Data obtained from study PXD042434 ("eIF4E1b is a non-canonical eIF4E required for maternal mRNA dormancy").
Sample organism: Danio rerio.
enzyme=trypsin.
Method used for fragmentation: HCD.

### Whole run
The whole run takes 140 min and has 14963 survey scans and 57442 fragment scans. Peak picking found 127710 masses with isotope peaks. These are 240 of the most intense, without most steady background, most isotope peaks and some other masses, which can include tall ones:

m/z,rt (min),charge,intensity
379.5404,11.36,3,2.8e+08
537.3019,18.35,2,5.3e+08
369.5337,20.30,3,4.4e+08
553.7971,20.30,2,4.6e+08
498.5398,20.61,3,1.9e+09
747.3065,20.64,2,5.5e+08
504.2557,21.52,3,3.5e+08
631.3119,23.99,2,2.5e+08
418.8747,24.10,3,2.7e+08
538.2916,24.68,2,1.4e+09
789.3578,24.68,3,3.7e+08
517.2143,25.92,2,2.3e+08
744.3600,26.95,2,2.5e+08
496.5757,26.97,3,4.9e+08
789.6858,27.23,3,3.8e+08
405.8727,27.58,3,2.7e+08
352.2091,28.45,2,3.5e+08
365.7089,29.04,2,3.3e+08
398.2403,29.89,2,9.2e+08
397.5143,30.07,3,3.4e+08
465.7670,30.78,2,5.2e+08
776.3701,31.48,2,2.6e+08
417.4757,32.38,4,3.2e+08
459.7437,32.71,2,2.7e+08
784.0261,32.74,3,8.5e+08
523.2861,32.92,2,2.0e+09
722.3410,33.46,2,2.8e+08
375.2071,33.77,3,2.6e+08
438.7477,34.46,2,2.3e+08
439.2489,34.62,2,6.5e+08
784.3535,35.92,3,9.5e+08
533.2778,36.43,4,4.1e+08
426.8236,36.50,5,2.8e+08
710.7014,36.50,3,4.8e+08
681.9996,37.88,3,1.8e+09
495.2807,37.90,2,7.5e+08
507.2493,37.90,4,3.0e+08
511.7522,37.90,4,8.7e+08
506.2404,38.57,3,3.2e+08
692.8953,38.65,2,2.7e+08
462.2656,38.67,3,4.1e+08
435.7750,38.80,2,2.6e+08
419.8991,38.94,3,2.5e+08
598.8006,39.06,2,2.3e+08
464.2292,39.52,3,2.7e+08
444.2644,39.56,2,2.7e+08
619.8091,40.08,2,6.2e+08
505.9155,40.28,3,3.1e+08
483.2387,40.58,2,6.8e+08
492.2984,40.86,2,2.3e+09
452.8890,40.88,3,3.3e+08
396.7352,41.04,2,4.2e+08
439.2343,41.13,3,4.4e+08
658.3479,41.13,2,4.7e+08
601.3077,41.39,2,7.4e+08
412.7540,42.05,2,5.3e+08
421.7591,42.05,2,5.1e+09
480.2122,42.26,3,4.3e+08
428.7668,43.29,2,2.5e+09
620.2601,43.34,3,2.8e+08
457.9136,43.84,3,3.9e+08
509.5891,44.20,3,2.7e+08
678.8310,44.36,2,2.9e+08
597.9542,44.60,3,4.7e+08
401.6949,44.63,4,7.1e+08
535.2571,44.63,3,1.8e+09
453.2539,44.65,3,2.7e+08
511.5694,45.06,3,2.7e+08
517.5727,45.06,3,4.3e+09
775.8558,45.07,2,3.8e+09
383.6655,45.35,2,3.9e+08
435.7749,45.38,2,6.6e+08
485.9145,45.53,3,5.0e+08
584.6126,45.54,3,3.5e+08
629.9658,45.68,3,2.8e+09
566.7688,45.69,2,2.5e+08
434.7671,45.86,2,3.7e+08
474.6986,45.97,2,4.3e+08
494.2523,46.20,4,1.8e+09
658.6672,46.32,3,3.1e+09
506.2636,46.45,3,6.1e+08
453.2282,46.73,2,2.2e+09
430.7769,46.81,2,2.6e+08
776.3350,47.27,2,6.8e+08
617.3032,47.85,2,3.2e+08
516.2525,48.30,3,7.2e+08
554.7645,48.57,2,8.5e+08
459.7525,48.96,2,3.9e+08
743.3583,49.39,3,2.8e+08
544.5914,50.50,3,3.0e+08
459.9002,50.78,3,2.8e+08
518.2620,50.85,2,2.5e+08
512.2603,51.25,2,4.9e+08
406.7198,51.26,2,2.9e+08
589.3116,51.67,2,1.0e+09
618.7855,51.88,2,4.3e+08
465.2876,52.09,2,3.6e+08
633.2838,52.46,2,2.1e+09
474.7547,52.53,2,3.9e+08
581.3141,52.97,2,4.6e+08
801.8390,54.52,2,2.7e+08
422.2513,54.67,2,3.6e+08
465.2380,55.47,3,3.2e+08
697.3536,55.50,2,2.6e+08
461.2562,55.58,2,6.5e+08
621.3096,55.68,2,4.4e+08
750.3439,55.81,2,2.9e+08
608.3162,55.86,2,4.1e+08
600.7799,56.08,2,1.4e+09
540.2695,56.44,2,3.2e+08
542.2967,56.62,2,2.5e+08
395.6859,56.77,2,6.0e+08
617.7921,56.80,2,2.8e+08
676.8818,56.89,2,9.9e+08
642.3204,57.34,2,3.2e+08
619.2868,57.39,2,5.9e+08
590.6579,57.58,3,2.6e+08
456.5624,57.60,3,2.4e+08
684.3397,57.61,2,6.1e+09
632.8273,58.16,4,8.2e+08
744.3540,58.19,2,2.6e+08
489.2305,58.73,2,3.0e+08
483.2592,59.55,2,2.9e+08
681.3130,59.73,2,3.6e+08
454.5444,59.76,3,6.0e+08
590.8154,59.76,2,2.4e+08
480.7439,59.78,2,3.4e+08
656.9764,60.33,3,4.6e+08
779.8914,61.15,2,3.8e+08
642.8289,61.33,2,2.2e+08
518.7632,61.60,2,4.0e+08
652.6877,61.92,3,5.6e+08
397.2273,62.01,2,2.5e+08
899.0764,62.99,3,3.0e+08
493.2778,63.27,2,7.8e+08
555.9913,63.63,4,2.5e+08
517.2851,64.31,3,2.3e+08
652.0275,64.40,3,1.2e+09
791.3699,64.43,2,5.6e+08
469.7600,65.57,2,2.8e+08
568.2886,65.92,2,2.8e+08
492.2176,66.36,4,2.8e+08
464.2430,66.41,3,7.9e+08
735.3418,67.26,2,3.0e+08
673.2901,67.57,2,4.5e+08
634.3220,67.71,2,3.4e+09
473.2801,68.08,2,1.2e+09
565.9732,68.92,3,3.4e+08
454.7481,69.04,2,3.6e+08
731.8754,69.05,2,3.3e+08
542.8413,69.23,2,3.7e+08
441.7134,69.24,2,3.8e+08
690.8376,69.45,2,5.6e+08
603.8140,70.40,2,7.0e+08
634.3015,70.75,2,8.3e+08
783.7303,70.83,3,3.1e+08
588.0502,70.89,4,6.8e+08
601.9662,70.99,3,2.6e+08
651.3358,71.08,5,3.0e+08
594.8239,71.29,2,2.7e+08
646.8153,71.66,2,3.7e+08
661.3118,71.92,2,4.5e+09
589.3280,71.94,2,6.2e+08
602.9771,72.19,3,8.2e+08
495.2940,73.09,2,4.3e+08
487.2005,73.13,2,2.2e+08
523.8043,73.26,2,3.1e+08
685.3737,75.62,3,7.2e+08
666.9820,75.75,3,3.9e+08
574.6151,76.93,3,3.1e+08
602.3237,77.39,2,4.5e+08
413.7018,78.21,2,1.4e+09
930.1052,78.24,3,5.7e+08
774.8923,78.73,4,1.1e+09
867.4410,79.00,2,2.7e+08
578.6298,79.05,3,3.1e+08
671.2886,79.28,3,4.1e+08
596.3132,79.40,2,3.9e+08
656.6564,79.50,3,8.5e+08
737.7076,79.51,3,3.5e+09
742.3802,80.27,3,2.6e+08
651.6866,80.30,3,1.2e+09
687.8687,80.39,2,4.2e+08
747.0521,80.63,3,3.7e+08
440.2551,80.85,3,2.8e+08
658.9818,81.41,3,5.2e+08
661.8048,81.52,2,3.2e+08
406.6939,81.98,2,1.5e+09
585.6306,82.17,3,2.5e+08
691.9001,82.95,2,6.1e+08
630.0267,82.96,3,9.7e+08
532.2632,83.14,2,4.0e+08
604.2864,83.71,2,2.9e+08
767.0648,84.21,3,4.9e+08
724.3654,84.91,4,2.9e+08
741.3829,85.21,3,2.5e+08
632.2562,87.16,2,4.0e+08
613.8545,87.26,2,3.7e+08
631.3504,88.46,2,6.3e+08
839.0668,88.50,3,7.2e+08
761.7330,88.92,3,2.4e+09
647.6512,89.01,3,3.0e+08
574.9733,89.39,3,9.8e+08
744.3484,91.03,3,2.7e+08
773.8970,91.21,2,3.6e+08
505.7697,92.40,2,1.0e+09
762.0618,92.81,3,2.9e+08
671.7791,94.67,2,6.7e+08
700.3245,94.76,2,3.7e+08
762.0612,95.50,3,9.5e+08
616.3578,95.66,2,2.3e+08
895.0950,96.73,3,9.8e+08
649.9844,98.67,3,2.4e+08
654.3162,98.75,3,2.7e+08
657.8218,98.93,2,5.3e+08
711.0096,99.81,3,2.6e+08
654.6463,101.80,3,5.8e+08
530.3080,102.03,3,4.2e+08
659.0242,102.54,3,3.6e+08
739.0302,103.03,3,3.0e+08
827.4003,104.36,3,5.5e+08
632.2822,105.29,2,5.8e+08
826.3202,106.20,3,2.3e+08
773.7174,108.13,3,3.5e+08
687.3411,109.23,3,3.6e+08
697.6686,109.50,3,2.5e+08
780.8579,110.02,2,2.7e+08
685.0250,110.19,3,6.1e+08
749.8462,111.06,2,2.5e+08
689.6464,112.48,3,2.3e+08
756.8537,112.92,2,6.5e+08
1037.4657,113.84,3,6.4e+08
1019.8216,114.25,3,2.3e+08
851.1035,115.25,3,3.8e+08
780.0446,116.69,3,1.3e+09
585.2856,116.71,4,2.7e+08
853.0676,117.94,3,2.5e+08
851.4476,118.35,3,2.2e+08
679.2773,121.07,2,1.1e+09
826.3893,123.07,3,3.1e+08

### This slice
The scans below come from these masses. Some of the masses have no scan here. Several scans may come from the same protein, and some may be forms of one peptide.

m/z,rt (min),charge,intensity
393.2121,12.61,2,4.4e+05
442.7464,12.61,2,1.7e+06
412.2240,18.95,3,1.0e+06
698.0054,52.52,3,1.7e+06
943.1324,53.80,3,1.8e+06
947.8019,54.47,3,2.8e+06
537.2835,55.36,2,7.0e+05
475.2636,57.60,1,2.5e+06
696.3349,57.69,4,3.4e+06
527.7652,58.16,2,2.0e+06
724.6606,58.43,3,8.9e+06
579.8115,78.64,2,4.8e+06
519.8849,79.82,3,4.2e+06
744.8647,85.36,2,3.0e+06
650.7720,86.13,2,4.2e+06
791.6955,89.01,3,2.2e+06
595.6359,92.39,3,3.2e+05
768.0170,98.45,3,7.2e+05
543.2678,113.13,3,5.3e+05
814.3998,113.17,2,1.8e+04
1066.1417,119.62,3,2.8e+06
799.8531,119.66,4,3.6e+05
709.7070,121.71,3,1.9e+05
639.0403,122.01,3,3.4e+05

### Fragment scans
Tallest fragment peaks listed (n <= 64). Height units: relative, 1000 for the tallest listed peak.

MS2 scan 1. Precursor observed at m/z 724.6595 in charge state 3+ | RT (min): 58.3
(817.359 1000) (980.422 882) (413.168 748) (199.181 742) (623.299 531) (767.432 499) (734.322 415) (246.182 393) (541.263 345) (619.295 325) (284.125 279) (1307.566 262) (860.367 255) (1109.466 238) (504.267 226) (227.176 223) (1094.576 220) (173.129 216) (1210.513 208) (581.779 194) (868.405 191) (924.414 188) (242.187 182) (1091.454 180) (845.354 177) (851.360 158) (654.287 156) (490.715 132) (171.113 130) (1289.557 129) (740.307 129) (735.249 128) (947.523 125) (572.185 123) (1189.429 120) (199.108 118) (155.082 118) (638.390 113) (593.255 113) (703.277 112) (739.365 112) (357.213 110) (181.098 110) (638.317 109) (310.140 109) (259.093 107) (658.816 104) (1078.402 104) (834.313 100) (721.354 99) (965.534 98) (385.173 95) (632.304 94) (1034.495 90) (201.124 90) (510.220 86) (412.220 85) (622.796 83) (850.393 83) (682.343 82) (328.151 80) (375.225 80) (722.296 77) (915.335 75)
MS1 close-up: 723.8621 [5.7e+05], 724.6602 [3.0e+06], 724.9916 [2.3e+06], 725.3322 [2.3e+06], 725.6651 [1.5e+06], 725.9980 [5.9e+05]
Assignments:
  246.18 y2 +VK
  375.23 y3 +E
  504.27 y4 +E
  619.30 y5 +D
  734.32 y6 +D
  915.34 y7 +T(ph)
  1078.40 y8 +Y
  703.28 y11++ +PTE
  227.18 b2 +LL
  638.39 b6
  767.43 b7 +E
  965.53 b9 +PT
  1094.58 b10 +E
  357.21 y3-H2O
  817.36 y7-H3PO4
  980.42 y8-H3PO4
  490.72 y8-H3PO4++
  1109.47 y9-H3PO4
  1189.43 y9-H2O
  1210.51 y10-H3PO4
  1307.57 y11-H3PO4
  654.29 y11-H3PO4++
  860.37 y15-H3PO4++
  924.41 y16-H3PO4++
  947.52 b9-H2O
  850.39 b15-H3PO4++
  199.18 a2
  155.08 int PG
  171.11 int PT-CO
  181.10 int PT-H2O
  199.11 int PT
  242.19 int LK
  259.09 int EE
  284.13 int PGE
  310.14 int EPT-H2O
  328.15 int EPT
  412.22 int KPGE
  413.17 int PGEE
  510.22 int PGEEP
Putative IDs:
  LLKPGEEPTEYT(ph)DDEEVK | near certain

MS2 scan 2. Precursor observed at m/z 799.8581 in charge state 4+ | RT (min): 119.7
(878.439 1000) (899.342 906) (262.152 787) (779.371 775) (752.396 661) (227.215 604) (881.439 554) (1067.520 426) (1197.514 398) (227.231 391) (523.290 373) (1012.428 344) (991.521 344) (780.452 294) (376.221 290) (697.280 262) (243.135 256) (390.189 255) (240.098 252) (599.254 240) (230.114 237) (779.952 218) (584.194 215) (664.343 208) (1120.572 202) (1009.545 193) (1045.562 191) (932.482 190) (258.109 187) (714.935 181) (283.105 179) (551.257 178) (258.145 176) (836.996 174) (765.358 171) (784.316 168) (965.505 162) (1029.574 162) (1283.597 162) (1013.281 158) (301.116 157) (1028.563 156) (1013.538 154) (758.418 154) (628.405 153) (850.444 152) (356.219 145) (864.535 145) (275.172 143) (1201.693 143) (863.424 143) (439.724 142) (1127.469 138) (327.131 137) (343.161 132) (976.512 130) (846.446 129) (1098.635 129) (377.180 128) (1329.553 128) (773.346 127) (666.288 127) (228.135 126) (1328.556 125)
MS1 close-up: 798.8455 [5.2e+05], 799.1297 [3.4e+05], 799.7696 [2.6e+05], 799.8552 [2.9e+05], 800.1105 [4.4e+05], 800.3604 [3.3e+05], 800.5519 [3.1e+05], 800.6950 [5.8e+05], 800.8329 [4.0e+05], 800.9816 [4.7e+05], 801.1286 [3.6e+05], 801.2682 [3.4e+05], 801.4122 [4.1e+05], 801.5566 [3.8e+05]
Assignments:
  275.17 y2 +QK
  376.22 y3 +T
  523.29 y4 +F
  262.15 y4++
  752.40 y6 +TQ
  881.44 y7 +E
  1067.52 y8 +W
  1283.60 y10 +SE
  584.19 b5
  697.28 b6 +L
  784.32 b7 +S
  899.34 b8 +D
  1012.43 b9 +L
  1197.51 b11 +NA
  599.25 b11++
  1328.56 b12 +M
  258.15 y2-NH3
  863.42 y7-H2O
  343.16 int DLN
  1329.55 b12 iso1
Putative IDs:
  DTHDDLSDLNAMQQESLSEWETQFTQK | near certain

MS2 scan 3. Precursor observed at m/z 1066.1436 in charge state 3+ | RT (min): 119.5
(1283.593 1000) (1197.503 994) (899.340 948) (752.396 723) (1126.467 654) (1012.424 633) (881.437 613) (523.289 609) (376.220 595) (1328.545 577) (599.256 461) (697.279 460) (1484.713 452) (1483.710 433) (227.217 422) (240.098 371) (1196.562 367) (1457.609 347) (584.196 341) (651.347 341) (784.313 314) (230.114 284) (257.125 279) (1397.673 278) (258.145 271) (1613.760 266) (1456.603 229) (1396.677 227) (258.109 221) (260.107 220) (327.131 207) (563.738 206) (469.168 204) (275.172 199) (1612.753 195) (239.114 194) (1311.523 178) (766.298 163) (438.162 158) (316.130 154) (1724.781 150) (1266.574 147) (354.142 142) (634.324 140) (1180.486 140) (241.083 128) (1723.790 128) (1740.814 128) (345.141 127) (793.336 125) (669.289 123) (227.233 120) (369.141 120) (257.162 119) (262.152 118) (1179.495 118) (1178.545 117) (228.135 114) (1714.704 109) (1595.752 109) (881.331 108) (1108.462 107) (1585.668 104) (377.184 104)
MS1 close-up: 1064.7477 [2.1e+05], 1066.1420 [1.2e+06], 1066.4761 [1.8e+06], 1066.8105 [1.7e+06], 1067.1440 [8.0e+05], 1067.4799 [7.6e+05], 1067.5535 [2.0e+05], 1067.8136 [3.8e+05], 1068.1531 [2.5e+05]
The same neutral mass as scan 2, in a different charge state and at about the same time. The peaks in common include that scan's b11++, b12, y2, y3, y4, y6, y7 and y10.
Assignments:
  275.17 y2 +QK
  376.22 y3 +T
  523.29 y4 +F
  651.35 y5 +Q
  752.40 y6 +T
  881.44 y7 +E
  1196.56 y9 +EW
  1283.59 y10 +S
  1396.68 y11 +L
  1483.71 y12 +S
  1612.75 y13 +E
  1740.81 y14 +Q
  354.14 b3 +DTH
  469.17 b4 +D
  584.20 b5 +D
  697.28 b6 +L
  784.31 b7 +S
  899.34 b8 +D
  1012.42 b9 +L
  1126.47 b10 +N
  563.74 b10++
  1197.50 b11 +A
  599.26 b11++
  1328.55 b12 +M
  1456.60 b13 +Q
  257.16 y2-H2O
  258.15 y2-NH3
  634.32 y5-NH3
  1178.55 y9-H2O
  1266.57 y10-NH3
  1723.79 y14-NH3
  766.30 b7-H2O
  881.33 b8-H2O
  1108.46 b10-H2O
  1179.50 b11-H2O
  1180.49 b11-NH3
  1311.52 b12-NH3
  669.29 a6
  228.14 int LN
  230.11 int TQ
  239.11 int TH
  240.10 int QE-H2O
  257.13 int QQ
  258.11 int QE
  260.11 int MQ
  316.13 int EW
  327.13 int QES-H2O
  345.14 int QES
  377.18 int TQF
  1397.67 y11 iso1
  1457.61 b13 iso1
  1484.71 y12 iso1
  1613.76 y13 iso1
  1724.78 y14-NH3 iso1
Putative IDs:
  DTHDDLSDLNAMQQESLSEWETQFTQK | near certain

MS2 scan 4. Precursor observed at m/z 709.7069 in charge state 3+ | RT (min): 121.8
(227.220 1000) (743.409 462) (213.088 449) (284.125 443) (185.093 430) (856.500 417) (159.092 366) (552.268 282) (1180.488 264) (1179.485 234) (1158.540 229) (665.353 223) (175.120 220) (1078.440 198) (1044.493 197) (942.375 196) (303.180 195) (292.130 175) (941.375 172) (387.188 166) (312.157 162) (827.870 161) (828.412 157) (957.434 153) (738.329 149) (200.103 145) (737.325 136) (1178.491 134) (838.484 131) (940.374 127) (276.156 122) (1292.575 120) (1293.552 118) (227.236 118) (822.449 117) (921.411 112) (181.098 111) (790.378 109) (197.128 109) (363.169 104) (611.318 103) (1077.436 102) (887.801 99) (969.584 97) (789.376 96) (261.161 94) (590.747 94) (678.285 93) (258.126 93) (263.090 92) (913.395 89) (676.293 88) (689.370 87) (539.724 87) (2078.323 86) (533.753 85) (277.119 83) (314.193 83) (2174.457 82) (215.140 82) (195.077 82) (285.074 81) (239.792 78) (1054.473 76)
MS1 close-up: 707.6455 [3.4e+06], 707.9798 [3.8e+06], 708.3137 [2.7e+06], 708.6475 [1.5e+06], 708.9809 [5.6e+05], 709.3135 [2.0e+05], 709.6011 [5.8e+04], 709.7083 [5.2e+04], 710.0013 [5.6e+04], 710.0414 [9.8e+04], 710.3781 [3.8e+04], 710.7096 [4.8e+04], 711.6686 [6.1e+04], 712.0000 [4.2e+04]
Assignments:
  276.16 y2 +EK
  552.27 y4 +FE
  665.35 y5 +L
  828.41 y6 +Y
  1044.49 y8 +SE
  1158.54 y9 +N
  743.41 b6
  856.50 b7 +L
  969.58 b8 +L
  387.19 y3-H2O
  838.48 b7-H2O
  159.09 immonium W
Putative IDs:
  KVTLWDLLNSEYLFEEK | near certain

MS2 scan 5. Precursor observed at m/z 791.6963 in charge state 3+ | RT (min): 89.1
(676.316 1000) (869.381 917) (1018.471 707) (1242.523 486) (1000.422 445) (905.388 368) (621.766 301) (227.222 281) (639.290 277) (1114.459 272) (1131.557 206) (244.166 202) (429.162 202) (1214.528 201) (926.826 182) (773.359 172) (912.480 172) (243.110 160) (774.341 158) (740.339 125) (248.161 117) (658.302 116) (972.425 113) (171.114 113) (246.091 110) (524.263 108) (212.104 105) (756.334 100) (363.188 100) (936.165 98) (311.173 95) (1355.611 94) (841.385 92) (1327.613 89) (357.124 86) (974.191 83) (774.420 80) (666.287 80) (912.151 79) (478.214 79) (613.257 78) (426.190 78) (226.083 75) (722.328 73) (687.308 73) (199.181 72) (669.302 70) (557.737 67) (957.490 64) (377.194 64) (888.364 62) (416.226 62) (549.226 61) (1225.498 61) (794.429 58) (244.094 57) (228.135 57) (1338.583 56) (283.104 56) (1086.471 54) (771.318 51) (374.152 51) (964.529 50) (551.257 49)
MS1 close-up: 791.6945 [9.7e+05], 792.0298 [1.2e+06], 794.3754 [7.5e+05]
Assignments:
  248.16 y2 +TK
  363.19 y3 +D
  478.21 y4 +D
  676.32 y6 +PT
  905.39 y8 +ND
  1018.47 y9 +L
  1131.56 y10 +I
  377.19 b3 +RGY
  524.26 b4 +F
  639.29 b5 +D
  740.34 b6 +T
  869.38 b7 +E
  1000.42 b8 +M
  1114.46 b9 +N
  557.74 b9++
  1242.52 b10 +Q
  621.77 b10++
  1355.61 b11 +I
  658.30 y6-H2O
  888.36 y8-NH3
  722.33 b6-H2O
  426.19 b7-H2O++
  549.23 b9-NH3++
  1225.50 b10-NH3
  613.26 b10-NH3++
  1338.58 b11-NH3
  669.30 b11-H2O++
  841.39 a7
  972.43 a8
  1086.47 a9
  1214.53 a10
  1327.61 a11
  228.14 int LN
  243.11 int NQ
  246.09 int MN
  374.15 int MNQ
  429.16 int DPTD
Putative IDs:
  RGYFDTEMNQILNDPTDDTK | near certain

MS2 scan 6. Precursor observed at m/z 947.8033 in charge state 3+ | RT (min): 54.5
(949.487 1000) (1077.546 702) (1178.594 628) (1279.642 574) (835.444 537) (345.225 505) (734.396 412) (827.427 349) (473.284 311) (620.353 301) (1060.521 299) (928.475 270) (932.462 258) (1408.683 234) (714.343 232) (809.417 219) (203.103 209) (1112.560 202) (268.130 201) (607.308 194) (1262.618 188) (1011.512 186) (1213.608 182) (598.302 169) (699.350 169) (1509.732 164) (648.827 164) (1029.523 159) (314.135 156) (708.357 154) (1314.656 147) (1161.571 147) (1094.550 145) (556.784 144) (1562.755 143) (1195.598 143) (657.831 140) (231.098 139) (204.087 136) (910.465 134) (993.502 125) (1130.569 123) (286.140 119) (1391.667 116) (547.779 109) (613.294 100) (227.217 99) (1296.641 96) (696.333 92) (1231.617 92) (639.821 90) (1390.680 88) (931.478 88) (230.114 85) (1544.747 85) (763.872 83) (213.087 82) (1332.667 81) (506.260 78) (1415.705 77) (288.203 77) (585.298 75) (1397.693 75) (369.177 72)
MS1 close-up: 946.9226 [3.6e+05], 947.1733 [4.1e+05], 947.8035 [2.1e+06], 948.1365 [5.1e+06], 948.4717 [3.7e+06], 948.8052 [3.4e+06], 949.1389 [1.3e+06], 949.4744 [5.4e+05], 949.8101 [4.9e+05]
Assignments:
  288.20 y2 +IR
  345.23 y3 +G
  473.28 y4 +Q
  620.35 y5 +F
  734.40 y6 +N
  835.44 y7 +T
  949.49 y8 +N
  1077.55 y9 +Q
  1178.59 y10 +T
  1279.64 y11 +T
  1408.68 y12 +E
  1509.73 y13 +T
  613.29 b6
  714.34 b7 +T
  827.43 b8 +I
  928.48 b9 +T
  1029.52 b10 +T
  1130.57 b11 +T
  1231.62 b12 +T
  1332.67 b13 +T
  1562.76 b15 +TE
  931.48 y8-H2O
  932.46 y8-NH3
  1060.52 y9-NH3
  1161.57 y10-NH3
  1262.62 y11-NH3
  1390.68 y12-H2O
  1391.67 y12-NH3
  696.33 b7-H2O
  809.42 b8-H2O
  910.47 b9-H2O
  1011.51 b10-H2O
  506.26 b10-H2O++
  1112.56 b11-H2O
  556.78 b11-H2O++
  1213.61 b12-H2O
  607.31 b12-H2O++
  1314.66 b13-H2O
  657.83 b13-H2O++
  1415.71 b14-H2O
  708.36 b14-H2O++
  1544.75 b15-H2O
  585.30 a6
  203.10 int TT
  213.09 int TE-H2O
  230.11 int TQ
  231.10 int TE
Putative IDs:
  SVTSTHTITTTTTTETTQNTNFQGIR | near certain

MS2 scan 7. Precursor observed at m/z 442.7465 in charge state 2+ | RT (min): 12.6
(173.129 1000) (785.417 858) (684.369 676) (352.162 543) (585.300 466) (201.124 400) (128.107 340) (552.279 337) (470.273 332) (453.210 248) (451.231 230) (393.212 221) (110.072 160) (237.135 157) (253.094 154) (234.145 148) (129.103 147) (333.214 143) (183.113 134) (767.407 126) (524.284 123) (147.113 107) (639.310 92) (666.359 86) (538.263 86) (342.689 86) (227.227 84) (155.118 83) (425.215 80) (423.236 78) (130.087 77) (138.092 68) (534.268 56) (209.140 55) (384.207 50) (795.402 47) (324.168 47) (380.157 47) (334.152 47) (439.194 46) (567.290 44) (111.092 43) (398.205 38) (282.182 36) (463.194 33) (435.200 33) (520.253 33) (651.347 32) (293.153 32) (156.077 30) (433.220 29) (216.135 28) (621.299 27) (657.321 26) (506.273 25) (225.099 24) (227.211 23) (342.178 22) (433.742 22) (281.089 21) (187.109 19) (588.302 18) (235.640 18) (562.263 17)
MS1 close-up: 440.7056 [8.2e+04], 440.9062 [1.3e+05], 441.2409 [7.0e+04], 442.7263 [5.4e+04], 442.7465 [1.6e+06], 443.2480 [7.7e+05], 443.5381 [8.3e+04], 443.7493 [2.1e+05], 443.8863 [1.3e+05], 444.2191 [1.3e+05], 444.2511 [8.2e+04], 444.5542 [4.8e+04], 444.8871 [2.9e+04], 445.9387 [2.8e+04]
Assignments:
  147.11 y1 +K
  234.15 y2 +S
  333.21 y3 +V
  470.27 y4 +H
  235.64 y4++
  585.30 y5 +D
  293.15 y5++
  684.37 y6 +V
  342.69 y6++
  785.42 y7 +T
  393.21 y7++
  201.12 b2 +VT
  552.28 b5 +VDH
  651.35 b6 +V
  129.10 y1-H2O
  130.09 y1-NH3
  216.14 y2-H2O
  567.29 y5-H2O
  666.36 y6-H2O
  767.41 y7-H2O
  384.21 y7-H2O++
  183.11 b2-H2O
  282.18 b3-H2O
  534.27 b5-H2O
  173.13 a2
  524.28 a5
  433.74 prec-H2O++
  187.11 int VS
  209.14 int HV-CO
  225.10 int DH-CO
  237.14 int HV
  253.09 int DH
  324.17 int HVS
  352.16 int VDH
  439.19 int DHVS
  451.23 int VDHV
  453.21 int TVDH
  110.07 immonium H
Putative IDs:
  VTVDHVSK | near certain

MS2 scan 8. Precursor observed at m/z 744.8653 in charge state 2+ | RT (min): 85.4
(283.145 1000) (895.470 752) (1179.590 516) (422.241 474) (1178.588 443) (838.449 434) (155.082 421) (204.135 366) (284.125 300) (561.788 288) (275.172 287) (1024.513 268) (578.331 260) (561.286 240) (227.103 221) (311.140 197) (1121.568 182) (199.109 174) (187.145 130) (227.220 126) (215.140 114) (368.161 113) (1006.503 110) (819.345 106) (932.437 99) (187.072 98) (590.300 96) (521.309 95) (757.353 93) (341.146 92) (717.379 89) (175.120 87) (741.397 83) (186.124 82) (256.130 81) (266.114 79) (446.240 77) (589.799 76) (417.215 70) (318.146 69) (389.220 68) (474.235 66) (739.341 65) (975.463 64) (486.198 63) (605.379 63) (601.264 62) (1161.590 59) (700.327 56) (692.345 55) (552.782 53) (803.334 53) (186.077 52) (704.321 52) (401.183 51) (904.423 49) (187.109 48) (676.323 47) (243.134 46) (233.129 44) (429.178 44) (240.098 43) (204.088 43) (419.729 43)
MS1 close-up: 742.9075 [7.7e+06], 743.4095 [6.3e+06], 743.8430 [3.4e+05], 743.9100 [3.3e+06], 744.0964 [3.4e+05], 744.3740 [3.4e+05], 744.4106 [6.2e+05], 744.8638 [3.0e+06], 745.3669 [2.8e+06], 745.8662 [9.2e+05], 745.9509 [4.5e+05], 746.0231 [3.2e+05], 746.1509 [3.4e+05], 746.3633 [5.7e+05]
Assignments:
  204.14 y2 +GK
  275.17 y3 +A
  422.24 y4 +F
  521.31 y5 +V
  578.33 y6 +G
  741.40 y7 +Y
  838.45 y8 +P
  419.73 y8++
  895.47 y9 +G
  1024.51 y10 +E
  1121.57 y11 +P
  561.29 y11++
  1178.59 y12 +G
  589.80 y12++
  311.14 b2 +FY
  368.16 b3 +G
  186.12 y2-H2O
  187.11 y2-NH3
  1006.50 y10-H2O
  283.15 a2
  155.08 int GP
  187.07 int EG
  199.11 int PE-CO
  227.10 int PE
  266.11 int GPE-H2O
  284.13 int GPE
  318.15 int YGP
  341.15 int GPEG
  417.22 int PYGV
  601.26 int PEGPYG
  561.79 y11++ iso1
  590.30 y12++ iso1
  1179.59 y12 iso1
Putative IDs:
  FYGPEGPYGVFAGK | near certain

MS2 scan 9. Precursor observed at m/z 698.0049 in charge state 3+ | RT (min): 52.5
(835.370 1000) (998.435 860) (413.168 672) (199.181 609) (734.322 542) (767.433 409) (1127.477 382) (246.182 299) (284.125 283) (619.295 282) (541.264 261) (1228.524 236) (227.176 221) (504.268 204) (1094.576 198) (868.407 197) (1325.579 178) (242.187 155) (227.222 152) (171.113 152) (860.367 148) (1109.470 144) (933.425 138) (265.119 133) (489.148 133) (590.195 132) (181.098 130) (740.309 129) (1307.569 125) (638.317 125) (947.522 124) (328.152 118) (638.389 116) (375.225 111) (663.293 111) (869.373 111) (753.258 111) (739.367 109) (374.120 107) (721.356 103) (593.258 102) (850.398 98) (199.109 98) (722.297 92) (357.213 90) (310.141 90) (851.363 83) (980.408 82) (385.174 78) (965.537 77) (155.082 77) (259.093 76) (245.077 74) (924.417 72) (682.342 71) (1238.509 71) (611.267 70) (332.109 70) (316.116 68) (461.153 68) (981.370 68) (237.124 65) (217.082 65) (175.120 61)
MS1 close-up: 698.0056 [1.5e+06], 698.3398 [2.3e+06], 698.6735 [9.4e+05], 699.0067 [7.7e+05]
Relative to scan 1, the neutral mass is about 79.96 Da lighter. The peaks in common include scan 1's b7, b9, b10, y2, y3, y4, y5 and y6. Moved by the same mass, divided by the ion's charge: that scan's y7 to 835.37, y8 to 998.44, y11++ to 663.29.
Assignments:
  246.18 y2 +VK
  375.23 y3 +E
  504.27 y4 +E
  619.30 y5 +D
  734.32 y6 +D
  835.37 y7 +T
  998.44 y8 +Y
  1127.48 y9 +E
  1228.52 y10 +T
  1325.58 y11 +P
  663.29 y11++
  869.37 y15++
  933.43 y16++ +K
  227.18 b2 +LL
  638.39 b6
  767.43 b7 +E
  965.54 b9 +PT
  1094.58 b10 +E
  357.21 y3-H2O
  1109.47 y9-H2O
  1307.57 y11-H2O
  860.37 y15-H2O++
  924.42 y16-H2O++
  947.52 b9-H2O
  850.40 b15-H2O++
  199.18 a2
  155.08 int PG
  171.11 int PT-CO
  181.10 int PT-H2O
  199.11 int PT
  217.08 int TD
  237.12 int YT-CO
  242.19 int LK
  245.08 int DE
  259.09 int EE
  265.12 int YT
  284.13 int PGE
  310.14 int EPT-H2O
  316.12 int GEE
  328.15 int EPT
  332.11 int TDD
  374.12 int DEE
  413.17 int PGEE
  461.15 int TDDE
  489.15 int DDEE
  611.27 int PGEEPT
Putative IDs:
  LLKPGEEPTEYTDDEEVK | near certain

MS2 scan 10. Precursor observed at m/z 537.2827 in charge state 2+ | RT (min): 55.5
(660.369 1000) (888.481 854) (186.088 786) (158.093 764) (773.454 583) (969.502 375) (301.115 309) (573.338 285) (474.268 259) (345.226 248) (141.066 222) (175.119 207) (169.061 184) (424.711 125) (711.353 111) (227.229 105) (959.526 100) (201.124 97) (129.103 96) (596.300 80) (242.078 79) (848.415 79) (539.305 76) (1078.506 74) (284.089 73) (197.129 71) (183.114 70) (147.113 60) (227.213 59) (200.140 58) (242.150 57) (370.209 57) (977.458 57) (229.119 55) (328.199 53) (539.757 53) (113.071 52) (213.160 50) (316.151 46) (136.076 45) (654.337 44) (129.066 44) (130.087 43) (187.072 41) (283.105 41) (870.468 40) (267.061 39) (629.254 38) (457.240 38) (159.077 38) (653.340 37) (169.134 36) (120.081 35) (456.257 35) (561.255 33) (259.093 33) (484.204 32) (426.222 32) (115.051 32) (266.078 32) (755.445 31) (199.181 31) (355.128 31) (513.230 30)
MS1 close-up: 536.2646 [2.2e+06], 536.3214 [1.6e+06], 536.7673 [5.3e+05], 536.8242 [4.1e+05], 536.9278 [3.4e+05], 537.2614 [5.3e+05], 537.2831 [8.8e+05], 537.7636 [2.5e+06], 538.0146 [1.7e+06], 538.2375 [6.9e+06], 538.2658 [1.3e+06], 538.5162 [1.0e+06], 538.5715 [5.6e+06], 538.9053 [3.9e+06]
Assignments:
  175.12 y1 +R
  345.23 y3 +GL
  474.27 y4 +E
  573.34 y5 +V
  660.37 y6 +S
  773.45 y7 +L
  888.48 y8 +D
  959.53 y9 +A
  186.09 b2 +NA
  301.12 b3 +D
  328.20 y3-NH3
  456.26 y4-H2O
  457.24 y4-NH3
  755.45 y7-H2O
  870.47 y8-H2O
  169.06 b2-NH3
  283.11 b3-H2O
  284.09 b3-NH3
  484.20 b5-NH3
  158.09 a2
  159.08 int AD-CO
  183.11 int LS-H2O
  187.07 int AD
  201.12 int LS
  316.15 int DLS
Putative IDs:
  NADLSVEGLR | near certain
Another precursor seems to contribute: LDGSEDQVLITEHGDLGHGR, 4+, precursor 537.76. Ions: b2 229.12, y4 426.22, y5 539.31, y6 654.34, y7 711.35, y8 848.42, y9 977.46, y10 1078.51

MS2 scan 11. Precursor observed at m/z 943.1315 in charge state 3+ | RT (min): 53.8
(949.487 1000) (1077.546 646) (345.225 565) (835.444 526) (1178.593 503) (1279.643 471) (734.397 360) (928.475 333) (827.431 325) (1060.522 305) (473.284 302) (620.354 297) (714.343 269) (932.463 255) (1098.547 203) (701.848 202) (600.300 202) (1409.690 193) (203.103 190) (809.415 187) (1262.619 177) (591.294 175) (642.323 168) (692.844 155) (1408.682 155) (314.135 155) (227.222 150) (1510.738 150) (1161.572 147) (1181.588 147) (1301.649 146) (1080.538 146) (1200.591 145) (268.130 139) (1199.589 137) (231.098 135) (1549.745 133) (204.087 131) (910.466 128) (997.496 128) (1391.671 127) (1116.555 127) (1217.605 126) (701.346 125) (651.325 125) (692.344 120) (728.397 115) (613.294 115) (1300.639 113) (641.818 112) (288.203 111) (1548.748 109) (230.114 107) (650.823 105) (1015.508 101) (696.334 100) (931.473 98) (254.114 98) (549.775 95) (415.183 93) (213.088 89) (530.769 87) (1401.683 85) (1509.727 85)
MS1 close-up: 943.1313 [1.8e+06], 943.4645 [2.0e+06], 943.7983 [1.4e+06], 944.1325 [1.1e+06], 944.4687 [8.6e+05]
Assignments:
  288.20 y2 +IR
  345.23 y3 +G
  473.28 y4 +Q
  620.35 y5 +F
  734.40 y6 +N
  835.44 y7 +T
  949.49 y8 +N
  1077.55 y9 +Q
  1178.59 y10 +T
  1279.64 y11 +T
  1408.68 y12 +E
  1509.73 y13 +T
  613.29 b6
  714.34 b7 +T
  827.43 b8 +I
  928.48 b9 +T
  1015.51 b10 +S
  1116.56 b11 +T
  1217.61 b12 +T
  1548.75 b15 +TTE
  931.47 y8-H2O
  932.46 y8-NH3
  1060.52 y9-NH3
  1161.57 y10-NH3
  1262.62 y11-NH3
  696.33 b7-H2O
  809.42 b8-H2O
  910.47 b9-H2O
  997.50 b10-H2O
  1098.55 b11-H2O
  549.78 b11-H2O++
  1199.59 b12-H2O
  600.30 b12-H2O++
  1300.64 b13-H2O
  650.82 b13-H2O++
  1401.68 b14-H2O
  701.35 b14-H2O++
  203.10 int TT
  213.09 int TE-H2O
  230.11 int TQ
  231.10 int TE
  651.33 b13-H2O++ iso1
  701.85 b14-H2O++ iso1
  1200.59 b12-H2O iso1
  1301.65 b13-H2O iso1
  1409.69 y12 iso1
  1510.74 y13 iso1
  1549.75 b15 iso1
Putative IDs:
  SVTSTHTITSTTTTETTQNTNFQGIR | near certain

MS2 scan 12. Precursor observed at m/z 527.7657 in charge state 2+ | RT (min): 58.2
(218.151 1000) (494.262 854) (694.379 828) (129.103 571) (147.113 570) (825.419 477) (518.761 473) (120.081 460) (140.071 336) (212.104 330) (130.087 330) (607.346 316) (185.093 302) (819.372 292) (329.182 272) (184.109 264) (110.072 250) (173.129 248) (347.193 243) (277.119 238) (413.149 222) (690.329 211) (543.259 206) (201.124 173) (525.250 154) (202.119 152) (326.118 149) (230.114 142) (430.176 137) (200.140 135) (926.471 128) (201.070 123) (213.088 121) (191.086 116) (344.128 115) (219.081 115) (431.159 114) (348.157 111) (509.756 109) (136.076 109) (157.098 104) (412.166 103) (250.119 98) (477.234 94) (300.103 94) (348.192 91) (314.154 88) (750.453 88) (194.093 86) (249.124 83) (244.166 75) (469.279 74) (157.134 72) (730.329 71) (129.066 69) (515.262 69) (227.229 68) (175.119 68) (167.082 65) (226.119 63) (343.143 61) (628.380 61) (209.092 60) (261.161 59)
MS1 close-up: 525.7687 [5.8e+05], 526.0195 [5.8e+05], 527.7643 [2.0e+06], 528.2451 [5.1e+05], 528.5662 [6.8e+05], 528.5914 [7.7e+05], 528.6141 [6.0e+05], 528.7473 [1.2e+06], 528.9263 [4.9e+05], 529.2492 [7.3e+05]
Assignments:
  147.11 y1 +K
  218.15 y2 +A
  347.19 y3 +E
  494.26 y4 +F
  607.35 y5 +I
  694.38 y6 +S
  825.42 y7 +M
  926.47 y8 +T
  230.11 b2 +QT
  129.10 y1-H2O
  130.09 y1-NH3
  200.14 y2-H2O
  201.12 y2-NH3
  329.18 y3-H2O
  477.23 y4-NH3
  212.10 b2-H2O
  213.09 b2-NH3
  343.14 b3-H2O
  344.13 b3-NH3
  430.18 b4-H2O
  431.16 b4-NH3
  543.26 b5-H2O
  690.33 b6-H2O
  819.37 b7-H2O
  202.12 a2
  518.76 prec-H2O++
  191.09 int MS-CO
  201.07 int MS-H2O
  219.08 int MS
  249.12 int FE-CO
  261.16 int IF
  277.12 int FE
  348.16 int FEA
  348.19 int SIF
  120.08 immonium F
Putative IDs:
  QTMSIFEAK | near certain

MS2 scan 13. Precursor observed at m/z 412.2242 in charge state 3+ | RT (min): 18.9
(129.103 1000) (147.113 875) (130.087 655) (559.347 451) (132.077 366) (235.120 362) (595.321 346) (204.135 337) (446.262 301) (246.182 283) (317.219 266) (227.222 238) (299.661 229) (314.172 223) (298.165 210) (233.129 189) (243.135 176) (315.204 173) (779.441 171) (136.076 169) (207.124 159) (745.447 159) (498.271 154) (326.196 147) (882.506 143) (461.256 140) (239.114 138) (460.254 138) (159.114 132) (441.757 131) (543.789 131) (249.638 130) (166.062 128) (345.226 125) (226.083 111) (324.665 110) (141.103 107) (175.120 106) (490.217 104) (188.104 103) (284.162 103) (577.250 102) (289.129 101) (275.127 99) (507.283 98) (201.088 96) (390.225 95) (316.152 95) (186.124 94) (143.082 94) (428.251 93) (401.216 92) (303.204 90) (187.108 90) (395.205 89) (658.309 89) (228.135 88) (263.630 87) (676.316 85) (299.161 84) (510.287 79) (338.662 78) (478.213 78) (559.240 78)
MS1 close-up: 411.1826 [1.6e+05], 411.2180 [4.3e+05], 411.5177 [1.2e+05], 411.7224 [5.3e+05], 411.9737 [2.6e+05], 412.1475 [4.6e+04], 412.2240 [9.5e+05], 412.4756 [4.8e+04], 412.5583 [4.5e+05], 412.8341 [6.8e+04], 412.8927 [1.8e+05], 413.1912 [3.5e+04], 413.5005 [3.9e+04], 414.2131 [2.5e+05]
Assignments:
  147.11 y1 +K
  246.18 y2 +V
  317.22 y3 +A
  159.11 y3++
  446.26 y4 +E
  559.35 y5 +L
  745.45 y7 +SV
  882.51 y8 +H
  441.76 y8++
  510.29 y9++ +H
  490.22 b4
  577.25 b5 +S
  289.13 b5++
  676.32 b6 +V
  338.66 b6++
  395.21 b7++ +L
  129.10 y1-H2O
  130.09 y1-NH3
  428.25 y4-H2O
  559.24 b5-H2O
  658.31 b6-H2O
  188.10 a2
  314.17 int LEA
Putative IDs:
  NTHHSVLEAVK | near certain

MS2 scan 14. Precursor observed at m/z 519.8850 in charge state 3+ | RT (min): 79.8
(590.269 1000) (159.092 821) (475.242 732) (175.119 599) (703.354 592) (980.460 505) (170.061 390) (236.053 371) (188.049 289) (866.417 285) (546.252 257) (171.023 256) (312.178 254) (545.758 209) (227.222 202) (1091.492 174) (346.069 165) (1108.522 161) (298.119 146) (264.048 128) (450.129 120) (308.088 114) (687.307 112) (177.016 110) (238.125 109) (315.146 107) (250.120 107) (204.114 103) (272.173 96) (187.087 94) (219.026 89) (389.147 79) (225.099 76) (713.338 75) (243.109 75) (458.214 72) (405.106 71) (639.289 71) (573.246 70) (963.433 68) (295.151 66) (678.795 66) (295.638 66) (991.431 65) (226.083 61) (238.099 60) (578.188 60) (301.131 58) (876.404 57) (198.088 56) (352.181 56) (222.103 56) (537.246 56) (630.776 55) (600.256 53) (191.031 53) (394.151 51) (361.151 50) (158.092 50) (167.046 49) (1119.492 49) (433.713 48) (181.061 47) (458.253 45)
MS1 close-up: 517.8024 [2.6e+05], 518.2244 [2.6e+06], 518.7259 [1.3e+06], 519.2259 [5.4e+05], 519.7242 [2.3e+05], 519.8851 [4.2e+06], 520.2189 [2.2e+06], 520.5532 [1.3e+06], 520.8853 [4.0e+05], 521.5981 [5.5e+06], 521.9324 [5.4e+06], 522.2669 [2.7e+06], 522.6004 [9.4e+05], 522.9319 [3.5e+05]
Assignments:
  175.12 y1 +R
  312.18 y2 +H
  475.24 y3 +Y
  238.13 y3++
  590.27 y4 +D
  295.64 y4++
  703.35 y5 +L
  352.18 y5++
  866.42 y6 +Y
  433.71 y6++
  980.46 y7 +N
  1108.52 y8 +Q
  264.05 b2 +NC[+45.9877]
  450.13 b3 +W
  578.19 b4 +Q
  158.09 y1-NH3
  295.15 y2-NH3
  458.21 y3-NH3
  573.25 y4-NH3
  963.43 y7-NH3
  1091.49 y8-NH3
  545.76 y8-H2O++
  546.25 y8-NH3++
  639.29 y9-NH3++
  236.05 a2
  243.11 int QN
  301.13 int YH
  315.15 int WQ
  159.09 immonium W
Putative IDs:
  NC[+45.9877]WQNYLDYHR | very likely

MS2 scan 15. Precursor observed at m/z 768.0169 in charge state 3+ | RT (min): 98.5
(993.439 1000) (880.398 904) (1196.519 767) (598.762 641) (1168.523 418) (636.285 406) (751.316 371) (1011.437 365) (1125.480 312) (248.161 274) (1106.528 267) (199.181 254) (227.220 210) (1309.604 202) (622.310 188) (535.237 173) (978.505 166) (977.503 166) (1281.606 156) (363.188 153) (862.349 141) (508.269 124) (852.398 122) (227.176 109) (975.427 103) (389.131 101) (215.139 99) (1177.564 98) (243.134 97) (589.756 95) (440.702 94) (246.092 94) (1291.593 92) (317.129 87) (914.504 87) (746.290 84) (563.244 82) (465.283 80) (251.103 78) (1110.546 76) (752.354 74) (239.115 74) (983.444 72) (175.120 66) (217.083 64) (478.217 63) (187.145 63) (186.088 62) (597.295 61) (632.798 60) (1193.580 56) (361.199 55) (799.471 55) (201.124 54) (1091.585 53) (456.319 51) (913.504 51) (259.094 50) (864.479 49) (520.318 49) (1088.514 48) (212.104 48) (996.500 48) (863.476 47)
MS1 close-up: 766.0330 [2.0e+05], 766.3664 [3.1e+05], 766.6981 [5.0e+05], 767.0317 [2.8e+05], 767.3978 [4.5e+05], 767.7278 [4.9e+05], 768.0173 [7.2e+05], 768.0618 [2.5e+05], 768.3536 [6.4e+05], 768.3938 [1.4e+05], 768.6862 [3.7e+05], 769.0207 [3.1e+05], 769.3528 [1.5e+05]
Assignments:
  248.16 y2 +TK
  363.19 y3 +D
  478.22 y4 +D
  535.24 y5 +G
  636.29 y6 +T
  751.32 y7 +D
  993.44 y9 +LE
  1106.53 y10 +I
  1177.56 y11 +A
  1291.59 y12 +N
  361.20 b3 +RGF
  508.27 b4 +F
  622.31 b5 +N
  880.40 b7 +EE
  440.70 b7++
  1011.44 b8 +M
  1125.48 b9 +N
  563.24 b9++
  1196.52 b10 +A
  598.76 b10++
  1309.60 b11 +I
  862.35 y8-H2O
  975.43 y9-H2O
  1088.51 y10-H2O
  589.76 b10-H2O++
  852.40 a7
  983.44 a8
  1168.52 a10
  1281.61 a11
  186.09 int NA
  199.18 int IL-CO
  215.14 int LE-CO
  217.08 int DT
  227.18 int IL
  243.13 int LE
  246.09 int MN
  259.09 int EE
  317.13 int MNA
  389.13 int DTGD
Putative IDs:
  RGFFNEEMNAILEDTGDDTK | near certain

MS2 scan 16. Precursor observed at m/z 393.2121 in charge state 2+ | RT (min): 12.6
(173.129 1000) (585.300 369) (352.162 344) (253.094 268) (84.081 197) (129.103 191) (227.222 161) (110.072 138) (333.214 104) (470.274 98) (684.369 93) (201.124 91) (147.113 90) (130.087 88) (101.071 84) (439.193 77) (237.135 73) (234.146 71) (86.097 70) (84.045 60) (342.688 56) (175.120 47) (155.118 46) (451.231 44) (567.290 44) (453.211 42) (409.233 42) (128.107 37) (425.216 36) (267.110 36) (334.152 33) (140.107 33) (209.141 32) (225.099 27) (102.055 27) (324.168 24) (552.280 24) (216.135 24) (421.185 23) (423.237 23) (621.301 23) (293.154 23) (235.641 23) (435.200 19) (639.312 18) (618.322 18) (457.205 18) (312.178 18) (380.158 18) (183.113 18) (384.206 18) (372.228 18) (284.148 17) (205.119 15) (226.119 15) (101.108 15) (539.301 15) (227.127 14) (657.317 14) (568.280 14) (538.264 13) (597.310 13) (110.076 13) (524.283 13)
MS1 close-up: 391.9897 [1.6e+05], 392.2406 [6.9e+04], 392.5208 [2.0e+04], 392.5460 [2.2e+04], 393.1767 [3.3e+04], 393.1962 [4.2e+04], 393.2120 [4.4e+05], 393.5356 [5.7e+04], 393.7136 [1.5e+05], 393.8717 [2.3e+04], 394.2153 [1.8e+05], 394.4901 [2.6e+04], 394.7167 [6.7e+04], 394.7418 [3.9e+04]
Compared with scan 7, this peptide measures about 99.07 Da lighter. The two peak together, so the shorter may have broken off the longer in the ion source. Recurring here: that scan's y2, y3, y4, y4++, y5, y5++, y6 and y6++. Shifted by that mass: that scan's b5 to 453.21 (b4 here), b6 to 552.28 (b5 here).
Assignments:
  147.11 y1 +K
  234.15 y2 +S
  333.21 y3 +V
  470.27 y4 +H
  235.64 y4++
  585.30 y5 +D
  293.15 y5++
  684.37 y6 +V
  342.69 y6++
  201.12 b2 +TV
  453.21 b4 +DH
  552.28 b5 +V
  639.31 b6 +S
  129.10 y1-H2O
  130.09 y1-NH3
  216.14 y2-H2O
  227.13 y4-NH3++
  567.29 y5-H2O
  568.28 y5-NH3
  284.15 y5-H2O++
  183.11 b2-H2O
  435.20 b4-H2O
  621.30 b6-H2O
  173.13 a2
  425.22 a4
  524.28 a5
  384.21 prec-H2O++
  209.14 int HV-CO
  225.10 int DH-CO
  237.14 int HV
  253.09 int DH
  324.17 int HVS
  352.16 int VDH
  439.19 int DHVS
  451.23 int VDHV
  84.08 immonium K-NH3
  101.11 immonium K
  110.07 immonium H
Putative IDs:
  TVDHVSK | near certain

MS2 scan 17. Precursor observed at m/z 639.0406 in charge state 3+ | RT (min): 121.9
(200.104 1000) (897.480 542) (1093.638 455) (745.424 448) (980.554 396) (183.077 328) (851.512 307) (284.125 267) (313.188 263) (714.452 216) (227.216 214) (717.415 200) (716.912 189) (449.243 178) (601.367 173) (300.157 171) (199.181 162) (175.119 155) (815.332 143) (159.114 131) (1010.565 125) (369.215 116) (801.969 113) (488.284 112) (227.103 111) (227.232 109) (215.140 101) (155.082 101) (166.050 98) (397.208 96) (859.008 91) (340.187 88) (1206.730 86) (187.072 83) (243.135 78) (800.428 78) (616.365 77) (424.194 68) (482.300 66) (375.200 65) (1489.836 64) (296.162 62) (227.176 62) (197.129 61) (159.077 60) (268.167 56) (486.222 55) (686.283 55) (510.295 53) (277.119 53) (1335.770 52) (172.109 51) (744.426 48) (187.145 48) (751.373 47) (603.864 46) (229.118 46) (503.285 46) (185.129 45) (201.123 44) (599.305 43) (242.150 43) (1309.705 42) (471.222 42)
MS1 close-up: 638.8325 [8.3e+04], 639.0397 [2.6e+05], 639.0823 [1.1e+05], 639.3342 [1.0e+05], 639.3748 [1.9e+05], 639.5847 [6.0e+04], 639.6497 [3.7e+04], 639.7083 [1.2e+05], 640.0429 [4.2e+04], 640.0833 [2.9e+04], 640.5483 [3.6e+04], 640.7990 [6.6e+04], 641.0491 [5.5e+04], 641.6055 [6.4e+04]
Assignments:
  175.12 y1 +R
  375.20 y3 +AE
  488.28 y4 +L
  601.37 y5 +L
  714.45 y6 +L
  851.51 y7 +H
  980.55 y8 +E
  1093.64 y9 +L
  1206.73 y10 +I
  603.86 y10++
  1335.77 y11 +E
  716.91 y12++ +P
  1489.84 y13 +G
  745.42 y13++
  801.97 y14++ +I
  200.10 b2 +AQ
  313.19 b3 +L
  183.08 b2-NH3
  296.16 b3-NH3
  172.11 a2
  155.08 int GP
  185.13 int LA
  199.18 int LI-CO
  215.14 int EI-CO
  227.10 int PE
  227.18 int LI
  242.15 int QL
  243.14 int EI
  268.17 int IGP
  284.13 int GPE
  340.19 int PEI
  397.21 int IGPE
  717.42 y12++ iso1
Putative IDs:
  AQLIGPEILEHLLLAER | near certain

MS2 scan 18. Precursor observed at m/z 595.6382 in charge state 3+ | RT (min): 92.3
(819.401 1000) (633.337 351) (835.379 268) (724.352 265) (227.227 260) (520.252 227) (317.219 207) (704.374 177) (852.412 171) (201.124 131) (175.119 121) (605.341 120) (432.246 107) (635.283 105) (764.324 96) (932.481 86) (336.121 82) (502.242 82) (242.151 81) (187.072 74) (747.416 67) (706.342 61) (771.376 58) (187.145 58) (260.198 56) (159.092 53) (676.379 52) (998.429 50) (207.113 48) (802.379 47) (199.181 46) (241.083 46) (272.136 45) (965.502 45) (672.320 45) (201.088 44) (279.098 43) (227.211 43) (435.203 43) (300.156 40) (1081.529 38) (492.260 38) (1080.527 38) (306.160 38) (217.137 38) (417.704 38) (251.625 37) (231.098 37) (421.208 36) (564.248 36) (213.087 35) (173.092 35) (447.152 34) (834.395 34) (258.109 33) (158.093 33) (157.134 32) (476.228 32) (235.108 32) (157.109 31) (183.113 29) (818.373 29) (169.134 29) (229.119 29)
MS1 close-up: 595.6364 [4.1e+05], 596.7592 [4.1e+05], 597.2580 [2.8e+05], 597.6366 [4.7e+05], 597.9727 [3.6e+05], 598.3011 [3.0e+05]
Assignments:
  260.20 y2 +LK
  317.22 y3 +G
  432.25 y4 +D
  724.35 y6 +EY
  852.41 y7 +Q
  965.50 y8 +L
  1080.53 y9 +D
  272.14 b2 +RD
  520.25 b4 +FT
  633.34 b5 +L
  704.37 b6 +A
  819.40 b7 +D
  932.48 b8 +L
  706.34 y6-H2O
  834.40 y7-H2O
  835.38 y7-NH3
  417.70 y7-H2O++
  502.24 b4-H2O
  251.63 b4-H2O++
  802.38 b7-NH3
  492.26 a4
  605.34 a5
  676.38 a6
  187.07 int AD
  201.12 int DL-CO
  229.12 int DL
  242.15 int LQ
  258.11 int QE
  279.10 int YD
  300.16 int LAD
  336.12 int YDG
  1081.53 y9 iso1
Putative IDs:
  RDFTLADLQEYDGLK via the M+1 peak | near certain

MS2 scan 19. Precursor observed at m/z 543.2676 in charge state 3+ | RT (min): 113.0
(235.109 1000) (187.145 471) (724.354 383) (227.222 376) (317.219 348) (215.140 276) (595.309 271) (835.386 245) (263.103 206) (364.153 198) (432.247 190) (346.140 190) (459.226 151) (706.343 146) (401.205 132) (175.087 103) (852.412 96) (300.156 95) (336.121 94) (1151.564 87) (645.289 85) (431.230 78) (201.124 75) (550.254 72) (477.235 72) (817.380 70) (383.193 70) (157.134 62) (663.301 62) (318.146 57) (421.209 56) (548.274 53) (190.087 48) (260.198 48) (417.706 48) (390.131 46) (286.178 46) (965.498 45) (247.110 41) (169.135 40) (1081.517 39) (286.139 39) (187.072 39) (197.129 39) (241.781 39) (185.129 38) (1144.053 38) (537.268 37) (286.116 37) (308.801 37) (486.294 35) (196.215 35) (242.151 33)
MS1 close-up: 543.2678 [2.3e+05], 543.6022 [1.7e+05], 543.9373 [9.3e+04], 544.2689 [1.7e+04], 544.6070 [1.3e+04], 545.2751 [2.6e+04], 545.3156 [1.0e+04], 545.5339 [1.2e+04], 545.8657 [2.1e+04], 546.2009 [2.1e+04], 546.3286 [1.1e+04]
Assignments:
  260.20 y2 +LK
  317.22 y3 +G
  432.25 y4 +D
  595.31 y5 +Y
  724.35 y6 +E
  852.41 y7 +Q
  965.50 y8 +L
  1151.56 y10 +AD
  263.10 b2 +DF
  364.15 b3 +T
  477.24 b4 +L
  548.27 b5 +A
  663.30 b6 +D
  706.34 y6-H2O
  835.39 y7-NH3
  417.71 y7-H2O++
  346.14 b3-H2O
  459.23 b4-H2O
  645.29 b6-H2O
  235.11 a2
  537.27 prec-H2O+++
  157.13 int LA-CO
  185.13 int LA
  187.07 int AD
  187.15 int TL-CO
  197.13 int TL-H2O
  215.14 int TL
  242.15 int LQ
  286.14 int DGL
  286.18 int TLA
  300.16 int LAD
  336.12 int YDG
  401.21 int TLAD
Putative IDs:
  DFTLADLQEYDGLK | near certain

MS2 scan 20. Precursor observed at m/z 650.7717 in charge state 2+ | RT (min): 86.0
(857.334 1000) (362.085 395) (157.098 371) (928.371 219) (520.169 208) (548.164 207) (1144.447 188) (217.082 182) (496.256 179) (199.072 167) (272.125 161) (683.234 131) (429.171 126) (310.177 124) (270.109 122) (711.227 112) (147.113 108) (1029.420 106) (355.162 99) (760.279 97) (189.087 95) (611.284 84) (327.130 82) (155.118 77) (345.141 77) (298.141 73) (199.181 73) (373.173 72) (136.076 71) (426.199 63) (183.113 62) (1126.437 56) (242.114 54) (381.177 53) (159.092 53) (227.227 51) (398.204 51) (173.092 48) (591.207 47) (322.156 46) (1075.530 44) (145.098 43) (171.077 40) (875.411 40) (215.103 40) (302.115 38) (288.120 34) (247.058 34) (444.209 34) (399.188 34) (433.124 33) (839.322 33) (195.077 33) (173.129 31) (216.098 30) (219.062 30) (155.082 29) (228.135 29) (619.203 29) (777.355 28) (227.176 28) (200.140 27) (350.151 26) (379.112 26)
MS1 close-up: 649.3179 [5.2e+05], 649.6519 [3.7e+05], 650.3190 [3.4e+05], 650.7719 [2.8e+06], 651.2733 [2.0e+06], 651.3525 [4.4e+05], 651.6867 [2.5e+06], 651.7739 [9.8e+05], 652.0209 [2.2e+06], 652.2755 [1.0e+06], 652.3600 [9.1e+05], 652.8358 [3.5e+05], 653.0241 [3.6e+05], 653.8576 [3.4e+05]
Assignments:
  147.11 y1 +K
  310.18 y2 +Y
  496.26 y3 +W
  611.28 y4 +D
  760.28 y5 +C[+45.9877]
  857.33 y6 +P
  429.17 y6++
  928.37 y7 +A
  1029.42 y8 +T
  1144.45 y9 +D
  157.10 b2 +GV
  272.13 b3 +D
  373.17 b4 +T
  444.21 b5 +A
  839.32 y6-H2O
  1126.44 y9-H2O
  355.16 b4-H2O
  426.20 b5-H2O
  145.10 int TA-CO
  155.08 int TA-H2O
  173.09 int TA
  189.09 int DT-CO
  199.07 int DT-H2O
  215.10 int VD
  217.08 int DT
  219.06 int PC[+45.9877]-CO
  247.06 int PC[+45.9877]
  270.11 int DTA-H2O
  288.12 int DTA
  302.12 int DW
  322.16 int WY-CO
  350.15 int WY
  362.09 int PC[+45.9877]D
  433.12 int APC[+45.9877]D
  548.16 int PC[+45.9877]DW
  711.23 int PC[+45.9877]DWY
  136.08 immonium Y
  159.09 immonium W
Putative IDs:
  GVDTAPC[+45.9877]DWYK | very likely

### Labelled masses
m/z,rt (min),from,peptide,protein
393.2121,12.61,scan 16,TVDHVSK,eppk1
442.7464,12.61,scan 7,VTVDHVSK,eppk1
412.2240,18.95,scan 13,NTHHSVLEAVK,eppk1
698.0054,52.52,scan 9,LLKPGEEPTEYTDDEEVK,pgrmc1
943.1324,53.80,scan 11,SVTSTHTITSTTTTETTQNTNFQGIR,eppk1
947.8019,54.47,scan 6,SVTSTHTITTTTTTETTQNTNFQGIR,eppk1
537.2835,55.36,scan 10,NADLSVEGLR,eppk1
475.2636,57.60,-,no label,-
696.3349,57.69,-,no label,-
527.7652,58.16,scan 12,QTMSIFEAK,eppk1
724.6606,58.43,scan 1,LLKPGEEPTEYT(ph)DDEEVK,pgrmc1
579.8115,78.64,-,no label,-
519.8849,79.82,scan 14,NC[+45.9877]WQNYLDYHR,cox6b1
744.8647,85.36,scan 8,FYGPEGPYGVFAGK,pgrmc1
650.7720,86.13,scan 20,GVDTAPC[+45.9877]DWYK,cox6b1
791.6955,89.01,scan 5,RGYFDTEMNQILNDPTDDTK,eppk1
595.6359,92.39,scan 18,RDFTLADLQEYDGLK via the M+1 peak,pgrmc1
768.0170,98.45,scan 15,RGFFNEEMNAILEDTGDDTK,eppk1
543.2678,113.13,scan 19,DFTLADLQEYDGLK,pgrmc1
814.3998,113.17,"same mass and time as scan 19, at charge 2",DFTLADLQEYDGLK,pgrmc1
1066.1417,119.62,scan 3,DTHDDLSDLNAMQQESLSEWETQFTQK,pgrmc1
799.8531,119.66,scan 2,DTHDDLSDLNAMQQESLSEWETQFTQK,pgrmc1
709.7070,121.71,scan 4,KVTLWDLLNSEYLFEEK,eppk1
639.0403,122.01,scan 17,AQLIGPEILEHLLLAER,eppk1

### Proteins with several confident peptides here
- Scans 1, 2, 3, 8, 9, 18 and 19: 5 peptides of Membrane-associated progesterone receptor component 1 (pgrmc1, Q5U3G0). These scans cover residues 58-72, 93-106, 124-150 and 157-174 of its 179 residues.
- Scans 4, 5, 6, 7, 10, 11, 12, 13, 15, 16 and 17: 11 peptides of Epiplakin isoform X1 (eppk1, A0AC58HX54). These scans cover residues 384-403, 710-729, 795-811, 845-854, 1281-1308, 1569-1577, 1825-1850, 1877-1884 and 3181-3206 of its 5476 residues.
- Scans 14 and 20: 2 peptides of Cytochrome c oxidase subunit (cox6b1, Q6DH63). These scans cover residues 29-39 and 48-58 of its 86 residues.